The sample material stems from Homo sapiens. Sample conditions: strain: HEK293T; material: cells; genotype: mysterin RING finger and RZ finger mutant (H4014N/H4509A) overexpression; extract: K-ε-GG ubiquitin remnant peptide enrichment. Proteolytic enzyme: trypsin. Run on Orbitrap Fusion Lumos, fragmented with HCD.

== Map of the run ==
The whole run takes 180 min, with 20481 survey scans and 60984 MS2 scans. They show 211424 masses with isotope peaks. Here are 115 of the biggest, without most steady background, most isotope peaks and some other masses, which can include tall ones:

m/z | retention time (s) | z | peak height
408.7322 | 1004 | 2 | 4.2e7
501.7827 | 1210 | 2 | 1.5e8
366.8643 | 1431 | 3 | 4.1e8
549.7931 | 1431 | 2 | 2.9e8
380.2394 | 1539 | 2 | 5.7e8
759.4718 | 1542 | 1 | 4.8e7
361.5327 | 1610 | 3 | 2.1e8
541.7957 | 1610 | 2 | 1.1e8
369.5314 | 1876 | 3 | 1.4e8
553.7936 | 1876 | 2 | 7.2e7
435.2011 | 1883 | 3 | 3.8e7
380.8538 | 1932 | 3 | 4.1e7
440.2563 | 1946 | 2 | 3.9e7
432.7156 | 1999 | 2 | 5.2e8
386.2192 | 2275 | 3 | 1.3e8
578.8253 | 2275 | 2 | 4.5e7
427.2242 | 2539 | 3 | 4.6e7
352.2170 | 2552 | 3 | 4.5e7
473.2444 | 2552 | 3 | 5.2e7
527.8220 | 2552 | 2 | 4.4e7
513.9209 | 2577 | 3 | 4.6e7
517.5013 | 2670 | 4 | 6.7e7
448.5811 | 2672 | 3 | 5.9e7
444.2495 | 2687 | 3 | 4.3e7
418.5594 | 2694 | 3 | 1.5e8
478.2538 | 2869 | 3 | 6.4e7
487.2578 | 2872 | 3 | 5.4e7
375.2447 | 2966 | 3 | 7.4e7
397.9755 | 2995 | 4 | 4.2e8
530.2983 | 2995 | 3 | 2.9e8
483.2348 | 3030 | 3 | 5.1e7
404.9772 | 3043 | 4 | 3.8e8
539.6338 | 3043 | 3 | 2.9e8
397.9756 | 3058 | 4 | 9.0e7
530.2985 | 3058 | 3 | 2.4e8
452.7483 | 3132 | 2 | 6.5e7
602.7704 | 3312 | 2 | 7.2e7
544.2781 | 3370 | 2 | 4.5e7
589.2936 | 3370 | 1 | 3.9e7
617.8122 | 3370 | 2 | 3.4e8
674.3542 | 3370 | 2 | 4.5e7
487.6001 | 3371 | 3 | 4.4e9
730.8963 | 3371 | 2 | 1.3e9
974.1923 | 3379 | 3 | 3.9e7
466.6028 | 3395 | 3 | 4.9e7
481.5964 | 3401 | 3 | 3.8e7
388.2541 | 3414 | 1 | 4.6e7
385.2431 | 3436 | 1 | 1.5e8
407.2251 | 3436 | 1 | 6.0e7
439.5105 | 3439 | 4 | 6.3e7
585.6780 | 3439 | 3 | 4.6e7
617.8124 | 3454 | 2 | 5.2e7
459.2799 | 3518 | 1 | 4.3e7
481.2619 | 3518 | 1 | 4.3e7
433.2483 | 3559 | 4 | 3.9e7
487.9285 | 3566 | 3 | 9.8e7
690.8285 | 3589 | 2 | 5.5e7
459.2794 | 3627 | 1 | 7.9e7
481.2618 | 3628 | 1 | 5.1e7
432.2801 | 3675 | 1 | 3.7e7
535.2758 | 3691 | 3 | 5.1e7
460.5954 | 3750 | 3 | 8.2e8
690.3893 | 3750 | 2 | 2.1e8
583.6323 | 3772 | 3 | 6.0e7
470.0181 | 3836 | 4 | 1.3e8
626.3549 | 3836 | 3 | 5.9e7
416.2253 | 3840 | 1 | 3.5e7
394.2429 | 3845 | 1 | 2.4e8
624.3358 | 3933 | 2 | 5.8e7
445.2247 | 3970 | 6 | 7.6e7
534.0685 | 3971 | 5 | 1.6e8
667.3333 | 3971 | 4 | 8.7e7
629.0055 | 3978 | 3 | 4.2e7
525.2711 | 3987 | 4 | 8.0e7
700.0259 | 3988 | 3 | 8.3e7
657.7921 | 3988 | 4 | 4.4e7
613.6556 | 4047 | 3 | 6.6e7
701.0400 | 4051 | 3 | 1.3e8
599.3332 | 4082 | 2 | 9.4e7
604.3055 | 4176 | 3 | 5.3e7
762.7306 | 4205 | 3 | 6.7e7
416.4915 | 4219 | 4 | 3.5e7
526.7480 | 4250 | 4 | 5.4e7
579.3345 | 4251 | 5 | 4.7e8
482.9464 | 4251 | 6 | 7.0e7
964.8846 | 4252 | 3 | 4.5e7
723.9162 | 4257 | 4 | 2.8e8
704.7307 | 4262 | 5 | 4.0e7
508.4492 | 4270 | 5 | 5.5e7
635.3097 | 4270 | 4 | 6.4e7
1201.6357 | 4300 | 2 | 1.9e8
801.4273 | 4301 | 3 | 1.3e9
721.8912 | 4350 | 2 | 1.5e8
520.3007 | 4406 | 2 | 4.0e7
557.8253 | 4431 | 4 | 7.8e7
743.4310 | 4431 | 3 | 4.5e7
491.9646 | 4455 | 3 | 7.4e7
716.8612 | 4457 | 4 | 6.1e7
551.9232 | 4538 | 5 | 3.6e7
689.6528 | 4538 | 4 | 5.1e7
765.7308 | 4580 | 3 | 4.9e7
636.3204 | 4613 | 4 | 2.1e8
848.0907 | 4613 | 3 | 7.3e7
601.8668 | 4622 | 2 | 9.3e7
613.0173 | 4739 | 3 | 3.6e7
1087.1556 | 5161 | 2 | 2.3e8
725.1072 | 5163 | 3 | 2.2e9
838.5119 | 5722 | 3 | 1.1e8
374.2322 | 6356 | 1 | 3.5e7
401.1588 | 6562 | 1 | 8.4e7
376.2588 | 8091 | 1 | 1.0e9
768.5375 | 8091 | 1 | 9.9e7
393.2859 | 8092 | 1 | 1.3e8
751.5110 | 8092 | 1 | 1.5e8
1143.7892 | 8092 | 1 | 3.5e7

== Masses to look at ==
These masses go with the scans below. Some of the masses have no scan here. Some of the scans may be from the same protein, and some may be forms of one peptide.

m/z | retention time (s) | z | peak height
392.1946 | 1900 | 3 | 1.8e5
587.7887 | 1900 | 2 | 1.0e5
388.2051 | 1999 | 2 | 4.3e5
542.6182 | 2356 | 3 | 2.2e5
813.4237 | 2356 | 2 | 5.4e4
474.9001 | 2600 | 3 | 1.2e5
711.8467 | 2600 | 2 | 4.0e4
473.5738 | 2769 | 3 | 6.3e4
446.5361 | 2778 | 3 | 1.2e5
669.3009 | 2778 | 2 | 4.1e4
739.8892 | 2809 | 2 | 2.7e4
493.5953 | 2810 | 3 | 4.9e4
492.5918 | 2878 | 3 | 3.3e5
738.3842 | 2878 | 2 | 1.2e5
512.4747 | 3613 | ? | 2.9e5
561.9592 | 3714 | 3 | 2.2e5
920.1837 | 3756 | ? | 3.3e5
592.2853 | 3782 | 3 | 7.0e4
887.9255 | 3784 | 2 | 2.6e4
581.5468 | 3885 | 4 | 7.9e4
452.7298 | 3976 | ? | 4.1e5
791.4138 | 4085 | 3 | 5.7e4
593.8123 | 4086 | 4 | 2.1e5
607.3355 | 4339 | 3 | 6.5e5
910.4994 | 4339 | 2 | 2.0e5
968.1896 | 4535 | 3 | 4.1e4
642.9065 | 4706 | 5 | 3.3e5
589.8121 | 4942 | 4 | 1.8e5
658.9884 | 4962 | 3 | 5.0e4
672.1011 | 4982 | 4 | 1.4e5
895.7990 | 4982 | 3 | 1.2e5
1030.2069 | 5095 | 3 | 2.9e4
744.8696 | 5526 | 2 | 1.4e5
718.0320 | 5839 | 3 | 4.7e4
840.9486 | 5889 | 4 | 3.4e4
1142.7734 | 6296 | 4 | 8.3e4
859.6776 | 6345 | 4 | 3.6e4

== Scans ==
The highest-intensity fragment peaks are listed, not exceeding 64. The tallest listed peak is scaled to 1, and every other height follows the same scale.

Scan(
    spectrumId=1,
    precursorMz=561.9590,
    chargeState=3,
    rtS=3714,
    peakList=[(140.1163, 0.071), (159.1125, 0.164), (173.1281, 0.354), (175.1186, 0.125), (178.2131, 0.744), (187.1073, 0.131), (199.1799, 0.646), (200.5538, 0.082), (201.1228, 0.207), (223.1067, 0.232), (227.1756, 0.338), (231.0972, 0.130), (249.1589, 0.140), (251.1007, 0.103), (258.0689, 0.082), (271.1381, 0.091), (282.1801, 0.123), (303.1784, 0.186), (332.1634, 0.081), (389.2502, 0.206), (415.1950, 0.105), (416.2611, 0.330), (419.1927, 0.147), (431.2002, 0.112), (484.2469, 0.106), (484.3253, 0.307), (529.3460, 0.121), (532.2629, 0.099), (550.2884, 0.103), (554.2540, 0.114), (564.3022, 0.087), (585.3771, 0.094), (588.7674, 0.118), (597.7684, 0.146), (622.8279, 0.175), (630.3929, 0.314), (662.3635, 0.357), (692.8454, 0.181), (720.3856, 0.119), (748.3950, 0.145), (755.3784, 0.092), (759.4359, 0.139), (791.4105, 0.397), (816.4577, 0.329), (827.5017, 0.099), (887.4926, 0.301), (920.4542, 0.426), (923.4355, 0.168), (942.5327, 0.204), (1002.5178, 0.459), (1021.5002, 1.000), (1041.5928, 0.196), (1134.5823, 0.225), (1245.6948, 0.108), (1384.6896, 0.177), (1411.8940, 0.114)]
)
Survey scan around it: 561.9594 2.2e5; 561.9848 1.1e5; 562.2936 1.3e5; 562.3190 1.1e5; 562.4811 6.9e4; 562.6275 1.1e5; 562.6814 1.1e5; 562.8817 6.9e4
Peaks accounted for: {"389.2502": "y2", "662.3635": "y4", "791.4105": "y5", "920.4542": "y6", "1021.5002": "y7", "1134.5823": "y8", "1384.6896": "y10", "692.8454": "y10++", "201.1228": "b2", "550.2884": "b5", "484.3253": "y3-H2O", "282.1801": "b3-H2O", "173.1281": "a2"}
Peptide: LSVSYITEEC[+57.0215]LKK[+114.0429]
Posterior probability: 0.75
Other contenders: LSVSYITEEC[+57.0215]LK[+114.0429]K (0.25)

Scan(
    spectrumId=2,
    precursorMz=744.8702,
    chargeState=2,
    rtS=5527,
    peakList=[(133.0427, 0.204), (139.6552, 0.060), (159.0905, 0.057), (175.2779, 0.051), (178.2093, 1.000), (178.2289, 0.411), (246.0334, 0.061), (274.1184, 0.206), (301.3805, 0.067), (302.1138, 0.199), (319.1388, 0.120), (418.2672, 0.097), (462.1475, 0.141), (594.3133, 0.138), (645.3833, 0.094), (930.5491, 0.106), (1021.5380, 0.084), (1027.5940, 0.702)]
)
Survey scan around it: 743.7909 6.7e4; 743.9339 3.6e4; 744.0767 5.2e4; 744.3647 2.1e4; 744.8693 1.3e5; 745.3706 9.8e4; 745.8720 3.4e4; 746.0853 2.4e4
Peaks accounted for: {"418.2672": "y4", "645.3833": "y6", "930.5491": "y8", "1027.5940": "y9", "594.3133": "y10++", "302.1138": "b2", "462.1475": "b3", "274.1184": "a2", "133.0427": "C(cam) immonium", "159.0905": "W immonium"}
Peptide: DWC[+57.0215]PWVNITLGK
Posterior probability: 0.90

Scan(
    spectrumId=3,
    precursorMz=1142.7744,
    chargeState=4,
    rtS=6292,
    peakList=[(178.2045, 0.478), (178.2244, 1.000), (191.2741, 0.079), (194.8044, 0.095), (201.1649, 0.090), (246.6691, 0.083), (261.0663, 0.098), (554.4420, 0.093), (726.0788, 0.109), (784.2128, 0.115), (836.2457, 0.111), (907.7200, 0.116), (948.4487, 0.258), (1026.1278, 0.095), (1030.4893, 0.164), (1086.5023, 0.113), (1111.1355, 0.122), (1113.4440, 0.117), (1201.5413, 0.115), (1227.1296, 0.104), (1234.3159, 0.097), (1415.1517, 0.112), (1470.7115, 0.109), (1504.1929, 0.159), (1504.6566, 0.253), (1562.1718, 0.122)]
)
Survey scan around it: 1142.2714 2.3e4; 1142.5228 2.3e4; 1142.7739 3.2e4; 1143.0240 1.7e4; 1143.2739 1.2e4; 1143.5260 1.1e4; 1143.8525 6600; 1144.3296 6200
Peaks accounted for: no ion series assigned
Peptide: none found

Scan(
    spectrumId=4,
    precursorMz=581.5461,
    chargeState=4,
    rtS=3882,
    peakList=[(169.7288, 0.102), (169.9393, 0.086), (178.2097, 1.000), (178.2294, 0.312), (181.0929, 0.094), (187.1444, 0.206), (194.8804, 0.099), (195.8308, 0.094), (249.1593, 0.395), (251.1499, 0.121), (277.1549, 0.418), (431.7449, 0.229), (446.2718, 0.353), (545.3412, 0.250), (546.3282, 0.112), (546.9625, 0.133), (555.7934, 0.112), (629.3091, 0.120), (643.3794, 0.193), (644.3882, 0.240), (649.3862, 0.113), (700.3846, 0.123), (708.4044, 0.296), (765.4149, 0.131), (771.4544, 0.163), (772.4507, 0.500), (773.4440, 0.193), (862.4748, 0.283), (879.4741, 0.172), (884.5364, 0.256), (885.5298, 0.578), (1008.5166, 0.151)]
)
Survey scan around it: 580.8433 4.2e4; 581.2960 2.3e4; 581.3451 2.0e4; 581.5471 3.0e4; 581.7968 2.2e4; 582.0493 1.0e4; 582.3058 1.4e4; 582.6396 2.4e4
Peaks accounted for: {"649.3862": "y5", "879.4741": "y7", "1008.5166": "y8", "251.1499": "b2"}
Peptide: LHNTYVGASEK[+114.0429]ETELEFLK selected as M+1
Posterior probability: 0.90

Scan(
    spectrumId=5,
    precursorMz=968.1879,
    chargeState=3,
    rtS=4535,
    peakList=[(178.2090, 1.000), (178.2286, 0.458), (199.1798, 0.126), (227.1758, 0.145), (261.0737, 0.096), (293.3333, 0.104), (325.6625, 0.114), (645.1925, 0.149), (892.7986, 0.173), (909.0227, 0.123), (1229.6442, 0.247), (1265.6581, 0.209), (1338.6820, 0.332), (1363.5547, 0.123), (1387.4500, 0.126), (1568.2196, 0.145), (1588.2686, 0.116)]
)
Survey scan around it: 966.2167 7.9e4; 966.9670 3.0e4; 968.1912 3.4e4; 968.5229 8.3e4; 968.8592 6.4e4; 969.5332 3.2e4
Peaks accounted for: no ion series assigned
Peptide: no peptide assigned

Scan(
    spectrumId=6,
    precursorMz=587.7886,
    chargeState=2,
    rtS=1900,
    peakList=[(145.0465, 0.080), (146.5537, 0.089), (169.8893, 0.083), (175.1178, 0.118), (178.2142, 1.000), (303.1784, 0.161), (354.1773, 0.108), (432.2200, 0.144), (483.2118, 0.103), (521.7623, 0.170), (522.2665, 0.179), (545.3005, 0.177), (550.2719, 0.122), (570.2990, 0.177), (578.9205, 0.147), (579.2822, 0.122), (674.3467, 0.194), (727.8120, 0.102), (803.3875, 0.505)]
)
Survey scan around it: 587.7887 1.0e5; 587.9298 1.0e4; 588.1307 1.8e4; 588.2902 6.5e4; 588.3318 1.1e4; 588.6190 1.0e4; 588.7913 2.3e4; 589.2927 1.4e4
Peaks accounted for: {"175.1178": "y1", "303.1784": "y2", "432.2200": "y3", "545.3005": "y4", "674.3467": "y5", "803.3875": "y6", "354.1773": "b2-H2O", "483.2118": "b3-H2O", "579.2822": "parent-NH3++"}
Peptide: EK[+114.0429]EELEQR
Posterior probability: 0.99

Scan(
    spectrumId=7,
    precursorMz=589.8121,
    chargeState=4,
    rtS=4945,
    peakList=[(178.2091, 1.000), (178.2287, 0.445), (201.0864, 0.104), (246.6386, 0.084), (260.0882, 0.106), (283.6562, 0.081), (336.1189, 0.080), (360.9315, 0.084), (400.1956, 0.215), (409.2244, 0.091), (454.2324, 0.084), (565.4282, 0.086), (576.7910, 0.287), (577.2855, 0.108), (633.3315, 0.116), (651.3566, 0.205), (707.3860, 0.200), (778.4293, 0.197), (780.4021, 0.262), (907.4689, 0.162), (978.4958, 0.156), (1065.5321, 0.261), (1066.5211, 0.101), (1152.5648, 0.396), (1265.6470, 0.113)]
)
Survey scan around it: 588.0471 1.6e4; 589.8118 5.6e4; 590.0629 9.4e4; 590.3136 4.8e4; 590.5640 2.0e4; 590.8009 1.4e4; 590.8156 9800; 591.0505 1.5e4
Peaks accounted for: {"409.2244": "y3", "651.3566": "y4", "780.4021": "y5", "1065.5321": "y8", "1152.5648": "y9", "576.7910": "y9++", "1265.6470": "y10", "633.3315": "y10++", "400.1956": "b3", "707.3860": "b6", "778.4293": "b7", "907.4689": "b8", "454.2324": "b8++", "978.4958": "b9", "201.0864": "int. AE", "260.0882": "int. SGD"}
Peptide: ERNPPLAEALLSGDLEK[+114.0429]FSR
Posterior probability: 0.99

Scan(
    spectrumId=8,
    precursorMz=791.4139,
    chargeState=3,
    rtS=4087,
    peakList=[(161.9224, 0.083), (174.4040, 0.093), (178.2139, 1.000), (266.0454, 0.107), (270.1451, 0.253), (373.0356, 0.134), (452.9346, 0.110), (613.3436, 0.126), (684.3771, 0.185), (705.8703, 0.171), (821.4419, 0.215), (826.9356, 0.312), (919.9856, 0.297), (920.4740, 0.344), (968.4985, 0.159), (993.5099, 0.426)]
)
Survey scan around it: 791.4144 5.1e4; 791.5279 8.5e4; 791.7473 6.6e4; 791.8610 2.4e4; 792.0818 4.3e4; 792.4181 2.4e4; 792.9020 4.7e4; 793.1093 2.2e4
Peaks accounted for: {"613.3436": "y5", "684.3771": "y6", "821.4419": "y7", "968.4985": "y8", "705.8703": "y13++", "826.9356": "y14++", "919.9856": "y15++", "993.5099": "y16++", "270.1451": "b3-H2O"}
Peptide: VSTVFWK[+114.0429]SGNALFHASTLHR
Posterior probability: 0.90

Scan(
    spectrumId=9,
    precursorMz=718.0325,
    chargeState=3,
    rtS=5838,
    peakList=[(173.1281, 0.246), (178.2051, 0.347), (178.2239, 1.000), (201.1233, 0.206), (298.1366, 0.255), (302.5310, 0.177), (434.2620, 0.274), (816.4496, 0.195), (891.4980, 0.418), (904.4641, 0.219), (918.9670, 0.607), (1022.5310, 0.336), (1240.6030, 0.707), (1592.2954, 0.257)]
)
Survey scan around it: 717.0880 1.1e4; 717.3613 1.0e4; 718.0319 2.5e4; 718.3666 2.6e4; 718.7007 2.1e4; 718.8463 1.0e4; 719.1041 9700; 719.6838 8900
Peaks accounted for: {"434.2620": "y4", "891.4980": "y8", "1022.5310": "y9", "1240.6030": "y11", "918.9670": "y16++", "201.1233": "b2", "298.1366": "b3-H2O", "173.1281": "a2"}
Peptide: VTDPSVAK[+114.0429]SMMAC[+57.0215]LLSSLK
Posterior probability: 0.90

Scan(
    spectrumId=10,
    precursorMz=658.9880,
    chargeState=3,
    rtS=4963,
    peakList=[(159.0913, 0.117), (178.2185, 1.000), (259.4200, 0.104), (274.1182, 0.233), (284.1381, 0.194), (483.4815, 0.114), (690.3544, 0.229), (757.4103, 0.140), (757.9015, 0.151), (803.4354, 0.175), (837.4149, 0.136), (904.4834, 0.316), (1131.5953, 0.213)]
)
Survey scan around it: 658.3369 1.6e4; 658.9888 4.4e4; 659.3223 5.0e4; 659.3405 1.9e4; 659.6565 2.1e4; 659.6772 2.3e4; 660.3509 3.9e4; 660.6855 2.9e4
Relative to scan 2, this peptide measures about 486.22 Da heavier. Shifted by that mass, divided by the ion's charge: that scan's y4 to 904.4834 (y7 here), y6 to 1131.5953 (y9 here), y10++ to 837.4149 (y13++ here).
Peaks accounted for: {"690.3544": "y5", "803.4354": "y6", "904.4834": "y7", "1131.5953": "y9", "757.4103": "y12++", "837.4149": "y13++", "274.1182": "a2", "284.1381": "int. PW", "159.0913": "W immonium"}
Peptide: DWC[+57.0215]PWVNITLGK[+114.0429]ESR
Posterior probability: 0.90

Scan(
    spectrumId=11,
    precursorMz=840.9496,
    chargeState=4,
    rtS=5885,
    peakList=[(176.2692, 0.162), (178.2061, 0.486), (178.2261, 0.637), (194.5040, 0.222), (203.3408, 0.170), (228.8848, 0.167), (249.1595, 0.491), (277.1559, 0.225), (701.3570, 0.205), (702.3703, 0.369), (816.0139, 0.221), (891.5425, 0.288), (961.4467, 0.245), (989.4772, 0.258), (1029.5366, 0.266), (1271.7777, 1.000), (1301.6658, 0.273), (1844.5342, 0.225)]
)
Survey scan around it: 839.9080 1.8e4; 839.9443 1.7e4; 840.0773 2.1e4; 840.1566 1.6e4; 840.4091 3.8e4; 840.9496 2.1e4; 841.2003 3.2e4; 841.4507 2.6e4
Peaks accounted for: {"891.5425": "y6", "1271.7777": "y10", "277.1559": "b2", "249.1595": "a2"}
Peptide: LYNQGKPVNFDDYGDIHIPAVILK[+114.0429]TFLR
Posterior probability: 0.60

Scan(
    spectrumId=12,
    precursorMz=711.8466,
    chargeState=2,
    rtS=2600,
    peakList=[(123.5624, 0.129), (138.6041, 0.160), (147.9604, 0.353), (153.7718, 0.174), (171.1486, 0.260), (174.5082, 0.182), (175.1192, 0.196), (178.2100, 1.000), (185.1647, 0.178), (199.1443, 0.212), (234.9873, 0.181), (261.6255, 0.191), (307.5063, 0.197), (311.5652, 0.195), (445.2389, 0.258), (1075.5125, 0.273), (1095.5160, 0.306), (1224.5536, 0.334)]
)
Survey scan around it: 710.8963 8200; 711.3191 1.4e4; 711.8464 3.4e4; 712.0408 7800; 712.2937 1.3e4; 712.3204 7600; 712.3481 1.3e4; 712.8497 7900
Peaks accounted for: {"175.1192": "y1", "1095.5160": "y8", "1224.5536": "y9", "199.1443": "b2", "171.1486": "a2"}
Peptide: VVEGFTDEEK[+114.0429]R
Posterior probability: 0.90

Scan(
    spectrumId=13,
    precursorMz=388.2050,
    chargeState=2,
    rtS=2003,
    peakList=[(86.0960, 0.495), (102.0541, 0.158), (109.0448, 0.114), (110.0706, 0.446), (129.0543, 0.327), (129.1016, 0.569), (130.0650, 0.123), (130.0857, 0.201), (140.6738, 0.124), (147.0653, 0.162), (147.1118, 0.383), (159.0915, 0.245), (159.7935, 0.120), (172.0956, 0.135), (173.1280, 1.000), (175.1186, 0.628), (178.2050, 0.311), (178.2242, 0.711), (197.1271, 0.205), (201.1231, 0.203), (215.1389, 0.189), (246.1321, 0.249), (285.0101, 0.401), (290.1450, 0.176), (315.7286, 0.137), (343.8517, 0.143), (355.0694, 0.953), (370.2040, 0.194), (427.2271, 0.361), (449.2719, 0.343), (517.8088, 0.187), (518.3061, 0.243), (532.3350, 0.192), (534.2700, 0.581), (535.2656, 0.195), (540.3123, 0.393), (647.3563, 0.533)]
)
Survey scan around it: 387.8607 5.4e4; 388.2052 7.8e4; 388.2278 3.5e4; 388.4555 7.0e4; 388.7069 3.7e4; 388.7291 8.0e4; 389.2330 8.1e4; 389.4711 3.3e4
Peaks accounted for: no ion series assigned
Peptide: unknown

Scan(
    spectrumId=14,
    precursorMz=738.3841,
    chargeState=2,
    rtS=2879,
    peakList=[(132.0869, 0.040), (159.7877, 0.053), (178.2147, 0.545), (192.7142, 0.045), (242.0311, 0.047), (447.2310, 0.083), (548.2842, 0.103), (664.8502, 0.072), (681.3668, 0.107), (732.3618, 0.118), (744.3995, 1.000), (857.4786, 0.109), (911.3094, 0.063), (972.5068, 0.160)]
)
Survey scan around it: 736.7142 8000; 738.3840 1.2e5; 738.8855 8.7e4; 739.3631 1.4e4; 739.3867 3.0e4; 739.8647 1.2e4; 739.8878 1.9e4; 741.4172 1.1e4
Peaks accounted for: {"447.2310": "y4", "548.2842": "y5", "744.3995": "y7", "857.4786": "y8", "972.5068": "y9", "664.8502": "y12++", "732.3618": "b6"}
Peptide: FGGK[+114.0429]DIPVTSANR
Posterior probability: 0.99

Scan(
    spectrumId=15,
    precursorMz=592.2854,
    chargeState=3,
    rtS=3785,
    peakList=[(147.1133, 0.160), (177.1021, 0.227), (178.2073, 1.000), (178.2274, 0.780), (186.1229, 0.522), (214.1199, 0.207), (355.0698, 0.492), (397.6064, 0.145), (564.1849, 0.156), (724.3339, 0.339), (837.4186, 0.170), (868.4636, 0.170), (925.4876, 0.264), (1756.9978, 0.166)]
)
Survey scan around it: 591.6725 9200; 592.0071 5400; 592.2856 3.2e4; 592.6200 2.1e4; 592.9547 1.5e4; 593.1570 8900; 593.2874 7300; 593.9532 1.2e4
Peaks accounted for: {"147.1133": "y1", "868.4636": "y7", "925.4876": "y8", "214.1199": "b2", "186.1229": "a2"}
Peptide: NVGFESDTGGAFK[+114.0429]GFK
Posterior probability: 0.85

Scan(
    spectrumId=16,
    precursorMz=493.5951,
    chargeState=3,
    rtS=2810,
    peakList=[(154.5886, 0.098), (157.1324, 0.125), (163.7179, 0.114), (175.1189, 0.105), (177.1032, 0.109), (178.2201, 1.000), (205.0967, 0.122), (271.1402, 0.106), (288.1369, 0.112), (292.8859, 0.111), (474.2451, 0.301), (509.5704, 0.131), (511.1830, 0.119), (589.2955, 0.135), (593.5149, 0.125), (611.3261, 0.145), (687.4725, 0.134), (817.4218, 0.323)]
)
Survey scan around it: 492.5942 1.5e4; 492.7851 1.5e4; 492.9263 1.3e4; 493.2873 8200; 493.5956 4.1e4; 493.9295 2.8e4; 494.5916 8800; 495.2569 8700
Peaks accounted for: {"175.1189": "y1", "474.2451": "y4", "817.4218": "y6", "611.3261": "y10++"}
Peptide: GSLGFTVTK[+114.0429]GNQR
Posterior probability: 0.90

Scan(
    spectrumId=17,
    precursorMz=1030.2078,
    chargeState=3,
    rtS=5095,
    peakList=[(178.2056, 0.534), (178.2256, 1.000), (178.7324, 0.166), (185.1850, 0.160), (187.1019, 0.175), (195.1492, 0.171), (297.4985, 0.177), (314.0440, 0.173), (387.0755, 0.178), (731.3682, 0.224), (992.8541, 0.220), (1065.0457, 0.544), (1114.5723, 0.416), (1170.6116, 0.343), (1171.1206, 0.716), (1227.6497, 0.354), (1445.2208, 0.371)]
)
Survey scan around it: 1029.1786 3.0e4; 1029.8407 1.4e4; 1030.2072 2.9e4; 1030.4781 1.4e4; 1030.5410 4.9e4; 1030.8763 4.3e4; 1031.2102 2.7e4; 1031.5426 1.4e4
Peaks accounted for: no ion series assigned
Peptide: no peptide assigned

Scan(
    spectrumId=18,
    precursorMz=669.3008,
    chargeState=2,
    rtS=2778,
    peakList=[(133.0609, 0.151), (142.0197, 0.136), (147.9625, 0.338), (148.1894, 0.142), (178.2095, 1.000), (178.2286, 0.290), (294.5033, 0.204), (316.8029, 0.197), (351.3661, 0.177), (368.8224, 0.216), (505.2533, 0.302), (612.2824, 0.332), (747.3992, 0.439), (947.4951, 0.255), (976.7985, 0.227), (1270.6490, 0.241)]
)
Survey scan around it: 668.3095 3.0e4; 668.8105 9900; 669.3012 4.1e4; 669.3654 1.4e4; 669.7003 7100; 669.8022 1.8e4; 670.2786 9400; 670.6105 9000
Peaks accounted for: {"505.2533": "y4", "747.3992": "y5", "947.4951": "y7"}
Peptide: DC[+57.0215]DSLK[+114.0429]GLC[+57.0215]R
Posterior probability: 0.90

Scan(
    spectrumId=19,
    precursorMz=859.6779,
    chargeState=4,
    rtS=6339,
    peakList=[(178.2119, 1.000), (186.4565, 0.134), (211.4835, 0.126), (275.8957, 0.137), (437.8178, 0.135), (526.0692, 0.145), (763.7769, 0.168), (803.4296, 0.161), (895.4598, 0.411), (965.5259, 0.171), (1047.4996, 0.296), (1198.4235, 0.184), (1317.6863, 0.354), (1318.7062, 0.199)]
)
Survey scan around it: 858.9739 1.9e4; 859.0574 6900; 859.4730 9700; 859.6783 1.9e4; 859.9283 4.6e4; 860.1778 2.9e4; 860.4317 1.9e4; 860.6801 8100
Peaks accounted for: {"1317.6863": "y10", "895.4598": "y14++", "803.4296": "b7", "1047.4996": "b9"}
Peptide: AFKDIDIEDLEELDPDFIMAK[+114.0429]QVEQLEK
Posterior probability: 0.55
Other contenders: AFKDIDIEDLEELDPDFIMAKQVEQLEK[+114.0429] (0.05)

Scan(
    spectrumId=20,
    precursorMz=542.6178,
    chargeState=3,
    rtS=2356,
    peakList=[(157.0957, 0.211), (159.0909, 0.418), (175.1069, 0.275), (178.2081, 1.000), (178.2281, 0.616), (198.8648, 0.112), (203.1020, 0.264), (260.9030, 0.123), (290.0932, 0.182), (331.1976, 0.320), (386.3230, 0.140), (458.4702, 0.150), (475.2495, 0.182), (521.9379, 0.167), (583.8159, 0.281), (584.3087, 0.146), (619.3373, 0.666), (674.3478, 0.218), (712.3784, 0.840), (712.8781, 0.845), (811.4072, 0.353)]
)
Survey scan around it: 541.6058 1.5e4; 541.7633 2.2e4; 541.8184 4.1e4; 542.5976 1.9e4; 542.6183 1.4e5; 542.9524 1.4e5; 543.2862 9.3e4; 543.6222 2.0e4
Peaks accounted for: {"331.1976": "y3", "674.3478": "y7", "811.4072": "y8", "583.8159": "y10++", "619.3373": "y11++", "712.3784": "y12++", "203.1020": "b2", "157.0957": "y3-H2O++", "175.1069": "a2", "159.0909": "W immonium", "712.8781": "y12++ M+1"}
Peptide: TTWAIK[+114.0429]HAASNPSK
Posterior probability: 0.90

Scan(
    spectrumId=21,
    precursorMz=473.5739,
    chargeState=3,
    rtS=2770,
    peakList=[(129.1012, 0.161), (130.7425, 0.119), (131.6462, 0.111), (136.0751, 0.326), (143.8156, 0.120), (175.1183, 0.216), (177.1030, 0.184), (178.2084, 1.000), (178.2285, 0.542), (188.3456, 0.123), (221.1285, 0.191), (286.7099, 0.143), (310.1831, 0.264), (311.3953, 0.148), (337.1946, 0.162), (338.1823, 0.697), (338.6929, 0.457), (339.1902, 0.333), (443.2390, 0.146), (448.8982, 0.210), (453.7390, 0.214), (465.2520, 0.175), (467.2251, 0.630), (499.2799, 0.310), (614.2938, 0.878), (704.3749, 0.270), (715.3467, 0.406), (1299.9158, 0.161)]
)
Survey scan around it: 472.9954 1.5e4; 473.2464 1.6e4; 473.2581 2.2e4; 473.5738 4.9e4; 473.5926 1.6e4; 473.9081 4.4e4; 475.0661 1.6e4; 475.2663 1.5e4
Peaks accounted for: {"175.1183": "y1", "338.1823": "y2", "467.2251": "y3", "614.2938": "y4", "715.3467": "y5", "704.3749": "b5", "136.0751": "Y immonium"}
Peptide: KK[+114.0429]EGFTFEYR
Posterior probability: 0.80
Other contenders: K[+114.0429]KEGFTFEYR (0.15)

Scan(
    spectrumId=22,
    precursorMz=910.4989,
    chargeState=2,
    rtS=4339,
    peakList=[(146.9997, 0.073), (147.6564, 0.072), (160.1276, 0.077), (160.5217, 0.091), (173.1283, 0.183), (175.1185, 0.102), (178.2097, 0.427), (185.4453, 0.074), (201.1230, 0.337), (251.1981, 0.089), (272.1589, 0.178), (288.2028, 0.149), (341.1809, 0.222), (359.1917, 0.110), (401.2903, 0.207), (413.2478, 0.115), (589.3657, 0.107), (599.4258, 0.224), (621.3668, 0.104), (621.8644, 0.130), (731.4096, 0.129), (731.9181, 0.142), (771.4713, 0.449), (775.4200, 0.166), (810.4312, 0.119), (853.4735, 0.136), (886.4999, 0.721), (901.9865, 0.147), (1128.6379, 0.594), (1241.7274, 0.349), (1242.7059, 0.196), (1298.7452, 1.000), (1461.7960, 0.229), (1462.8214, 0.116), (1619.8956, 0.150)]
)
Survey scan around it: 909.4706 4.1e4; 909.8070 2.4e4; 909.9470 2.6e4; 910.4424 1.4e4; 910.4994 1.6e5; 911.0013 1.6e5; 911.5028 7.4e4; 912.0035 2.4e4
Peaks accounted for: {"175.1185": "y1", "288.2028": "y2", "401.2903": "y3", "599.4258": "y5", "771.4713": "y7", "886.4999": "y8", "1128.6379": "y9", "1241.7274": "y10", "621.3668": "y10++", "1298.7452": "y11", "1461.7960": "y12", "731.4096": "y12++", "1619.8956": "y14", "810.4312": "y14++", "201.1230": "b2", "272.1589": "b3", "359.1917": "b4", "341.1809": "b4-H2O", "173.1283": "a2", "901.9865": "parent-NH3++", "413.2478": "int. GLK[+114.0429]", "621.8644": "y10++ M+1", "731.9181": "y12++ M+1"}
Peptide: SLASYGLK[+114.0429]DGDVVILR
Posterior probability: 0.99

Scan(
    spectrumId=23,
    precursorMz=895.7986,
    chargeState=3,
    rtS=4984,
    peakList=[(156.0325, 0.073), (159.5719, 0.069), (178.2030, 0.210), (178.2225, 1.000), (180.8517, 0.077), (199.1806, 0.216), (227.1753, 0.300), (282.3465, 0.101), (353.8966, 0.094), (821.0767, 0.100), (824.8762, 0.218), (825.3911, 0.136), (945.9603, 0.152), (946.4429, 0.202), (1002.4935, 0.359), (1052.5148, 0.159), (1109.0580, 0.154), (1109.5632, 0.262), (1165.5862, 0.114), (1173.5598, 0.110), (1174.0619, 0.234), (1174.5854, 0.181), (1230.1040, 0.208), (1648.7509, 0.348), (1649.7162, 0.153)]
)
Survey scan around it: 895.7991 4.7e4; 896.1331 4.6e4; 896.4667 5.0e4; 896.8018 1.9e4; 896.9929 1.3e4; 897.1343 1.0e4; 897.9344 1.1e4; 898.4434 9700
Peaks accounted for: {"1648.7509": "y14", "824.8762": "y14++", "945.9603": "y15++", "1002.4935": "y16++", "1109.0580": "y18++", "1173.5598": "y19++", "1230.1040": "y20++", "227.1753": "b2", "199.1806": "a2", "1109.5632": "y18++ M+1", "1174.0619": "y19++ M+1"}
Peptide: ILLENVLK[+114.0429]PLHFTYNSC[+57.0215]PEGAR
Posterior probability: 0.90

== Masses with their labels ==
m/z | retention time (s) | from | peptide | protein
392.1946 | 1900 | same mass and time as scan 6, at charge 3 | EK[+114.0429]EELEQR | EIF3A
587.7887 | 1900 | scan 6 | EK[+114.0429]EELEQR | EIF3A
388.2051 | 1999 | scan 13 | unlabelled | -
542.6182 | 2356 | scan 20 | TTWAIK[+114.0429]HAASNPSK | HNRNPUL1
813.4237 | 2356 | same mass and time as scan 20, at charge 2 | TTWAIK[+114.0429]HAASNPSK | HNRNPUL1
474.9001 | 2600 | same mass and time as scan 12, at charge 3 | VVEGFTDEEK[+114.0429]R | UBE3C
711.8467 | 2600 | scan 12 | VVEGFTDEEK[+114.0429]R | UBE3C
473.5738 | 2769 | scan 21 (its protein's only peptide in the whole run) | KK[+114.0429]EGFTFEYR (site uncertain) | CNOT3 (rests on one peptide)
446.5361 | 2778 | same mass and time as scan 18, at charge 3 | DC[+57.0215]DSLK[+114.0429]GLC[+57.0215]R | PTOV1
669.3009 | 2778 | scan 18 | DC[+57.0215]DSLK[+114.0429]GLC[+57.0215]R | PTOV1
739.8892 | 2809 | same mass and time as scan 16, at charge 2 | GSLGFTVTK[+114.0429]GNQR | PTPN13
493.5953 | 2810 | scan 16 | GSLGFTVTK[+114.0429]GNQR | PTPN13
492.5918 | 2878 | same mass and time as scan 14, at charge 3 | FGGK[+114.0429]DIPVTSANR | UBE3C
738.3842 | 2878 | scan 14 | FGGK[+114.0429]DIPVTSANR | UBE3C
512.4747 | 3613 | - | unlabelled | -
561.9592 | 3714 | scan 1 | LSVSYITEEC[+57.0215]LKK[+114.0429] (site uncertain) | UBE3C
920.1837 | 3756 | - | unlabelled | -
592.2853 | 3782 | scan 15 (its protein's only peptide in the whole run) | NVGFESDTGGAFK[+114.0429]GFK | NUP50 (rests on one peptide)
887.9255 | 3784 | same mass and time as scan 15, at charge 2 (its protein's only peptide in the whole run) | NVGFESDTGGAFK[+114.0429]GFK | NUP50 (rests on one peptide)
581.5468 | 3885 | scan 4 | LHNTYVGASEK[+114.0429]ETELEFLK selected as M+1 | PTPN13
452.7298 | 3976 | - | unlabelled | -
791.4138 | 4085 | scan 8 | VSTVFWK[+114.0429]SGNALFHASTLHR | EIF3A
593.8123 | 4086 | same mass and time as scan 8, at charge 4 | VSTVFWK[+114.0429]SGNALFHASTLHR | EIF3A
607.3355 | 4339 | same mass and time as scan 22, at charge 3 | SLASYGLK[+114.0429]DGDVVILR | DDI2
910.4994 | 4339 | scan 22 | SLASYGLK[+114.0429]DGDVVILR | DDI2
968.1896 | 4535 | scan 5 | unlabelled | -
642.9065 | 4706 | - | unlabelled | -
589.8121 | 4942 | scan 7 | ERNPPLAEALLSGDLEK[+114.0429]FSR | DDI2
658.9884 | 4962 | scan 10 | DWC[+57.0215]PWVNITLGK[+114.0429]ESR | ZC3HC1
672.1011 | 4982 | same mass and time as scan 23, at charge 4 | ILLENVLK[+114.0429]PLHFTYNSC[+57.0215]PEGAR | UBE3C
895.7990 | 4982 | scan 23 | ILLENVLK[+114.0429]PLHFTYNSC[+57.0215]PEGAR | UBE3C
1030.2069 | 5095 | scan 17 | unlabelled | -
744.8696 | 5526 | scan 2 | DWC[+57.0215]PWVNITLGK | ZC3HC1
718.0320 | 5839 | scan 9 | VTDPSVAK[+114.0429]SMMAC[+57.0215]LLSSLK | OGA
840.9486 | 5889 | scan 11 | LYNQGKPVNFDDYGDIHIPAVILK[+114.0429]TFLR (uncertain) | ARHGAP8, if the peptide is right
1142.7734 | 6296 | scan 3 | unlabelled | -
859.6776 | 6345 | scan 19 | AFKDIDIEDLEELDPDFIMAK[+114.0429]QVEQLEK (uncertain) | EIF3A, if the peptide is right

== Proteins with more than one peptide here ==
- Scans 1, 12, 14 and 23: 4 peptides of Ubiquitin-protein ligase E3C (UBE3C, Q15386). These scans cover residues 236-257, 386-398, 904-916 and 999-1009 of its 1083 residues.
- Scans 2 and 10: 2 peptides of Zinc finger C3HC-type protein 1 (ZC3HC1, Q86WB0). These scans cover residues 427-441 of its 502 residues.
- Scans 4 and 16: 2 peptides of Tyrosine-protein phosphatase non-receptor type 13 (PTPN13, Q12923). These scans cover residues 750-768 and 1797-1809 of its 2485 residues.
- Scans 6 and 8: 2 peptides of Eukaryotic translation initiation factor 3 subunit A (EIF3A, Q14152). These scans cover residues 279-298 and 590-597 of its 1382 residues. Scan 19 may belong here too.
- Scans 7 and 22: 2 peptides of Protein DDI1 homolog 2 (DDI2, Q5TDH0). These scans cover residues 60-75 and 154-173 of its 399 residues.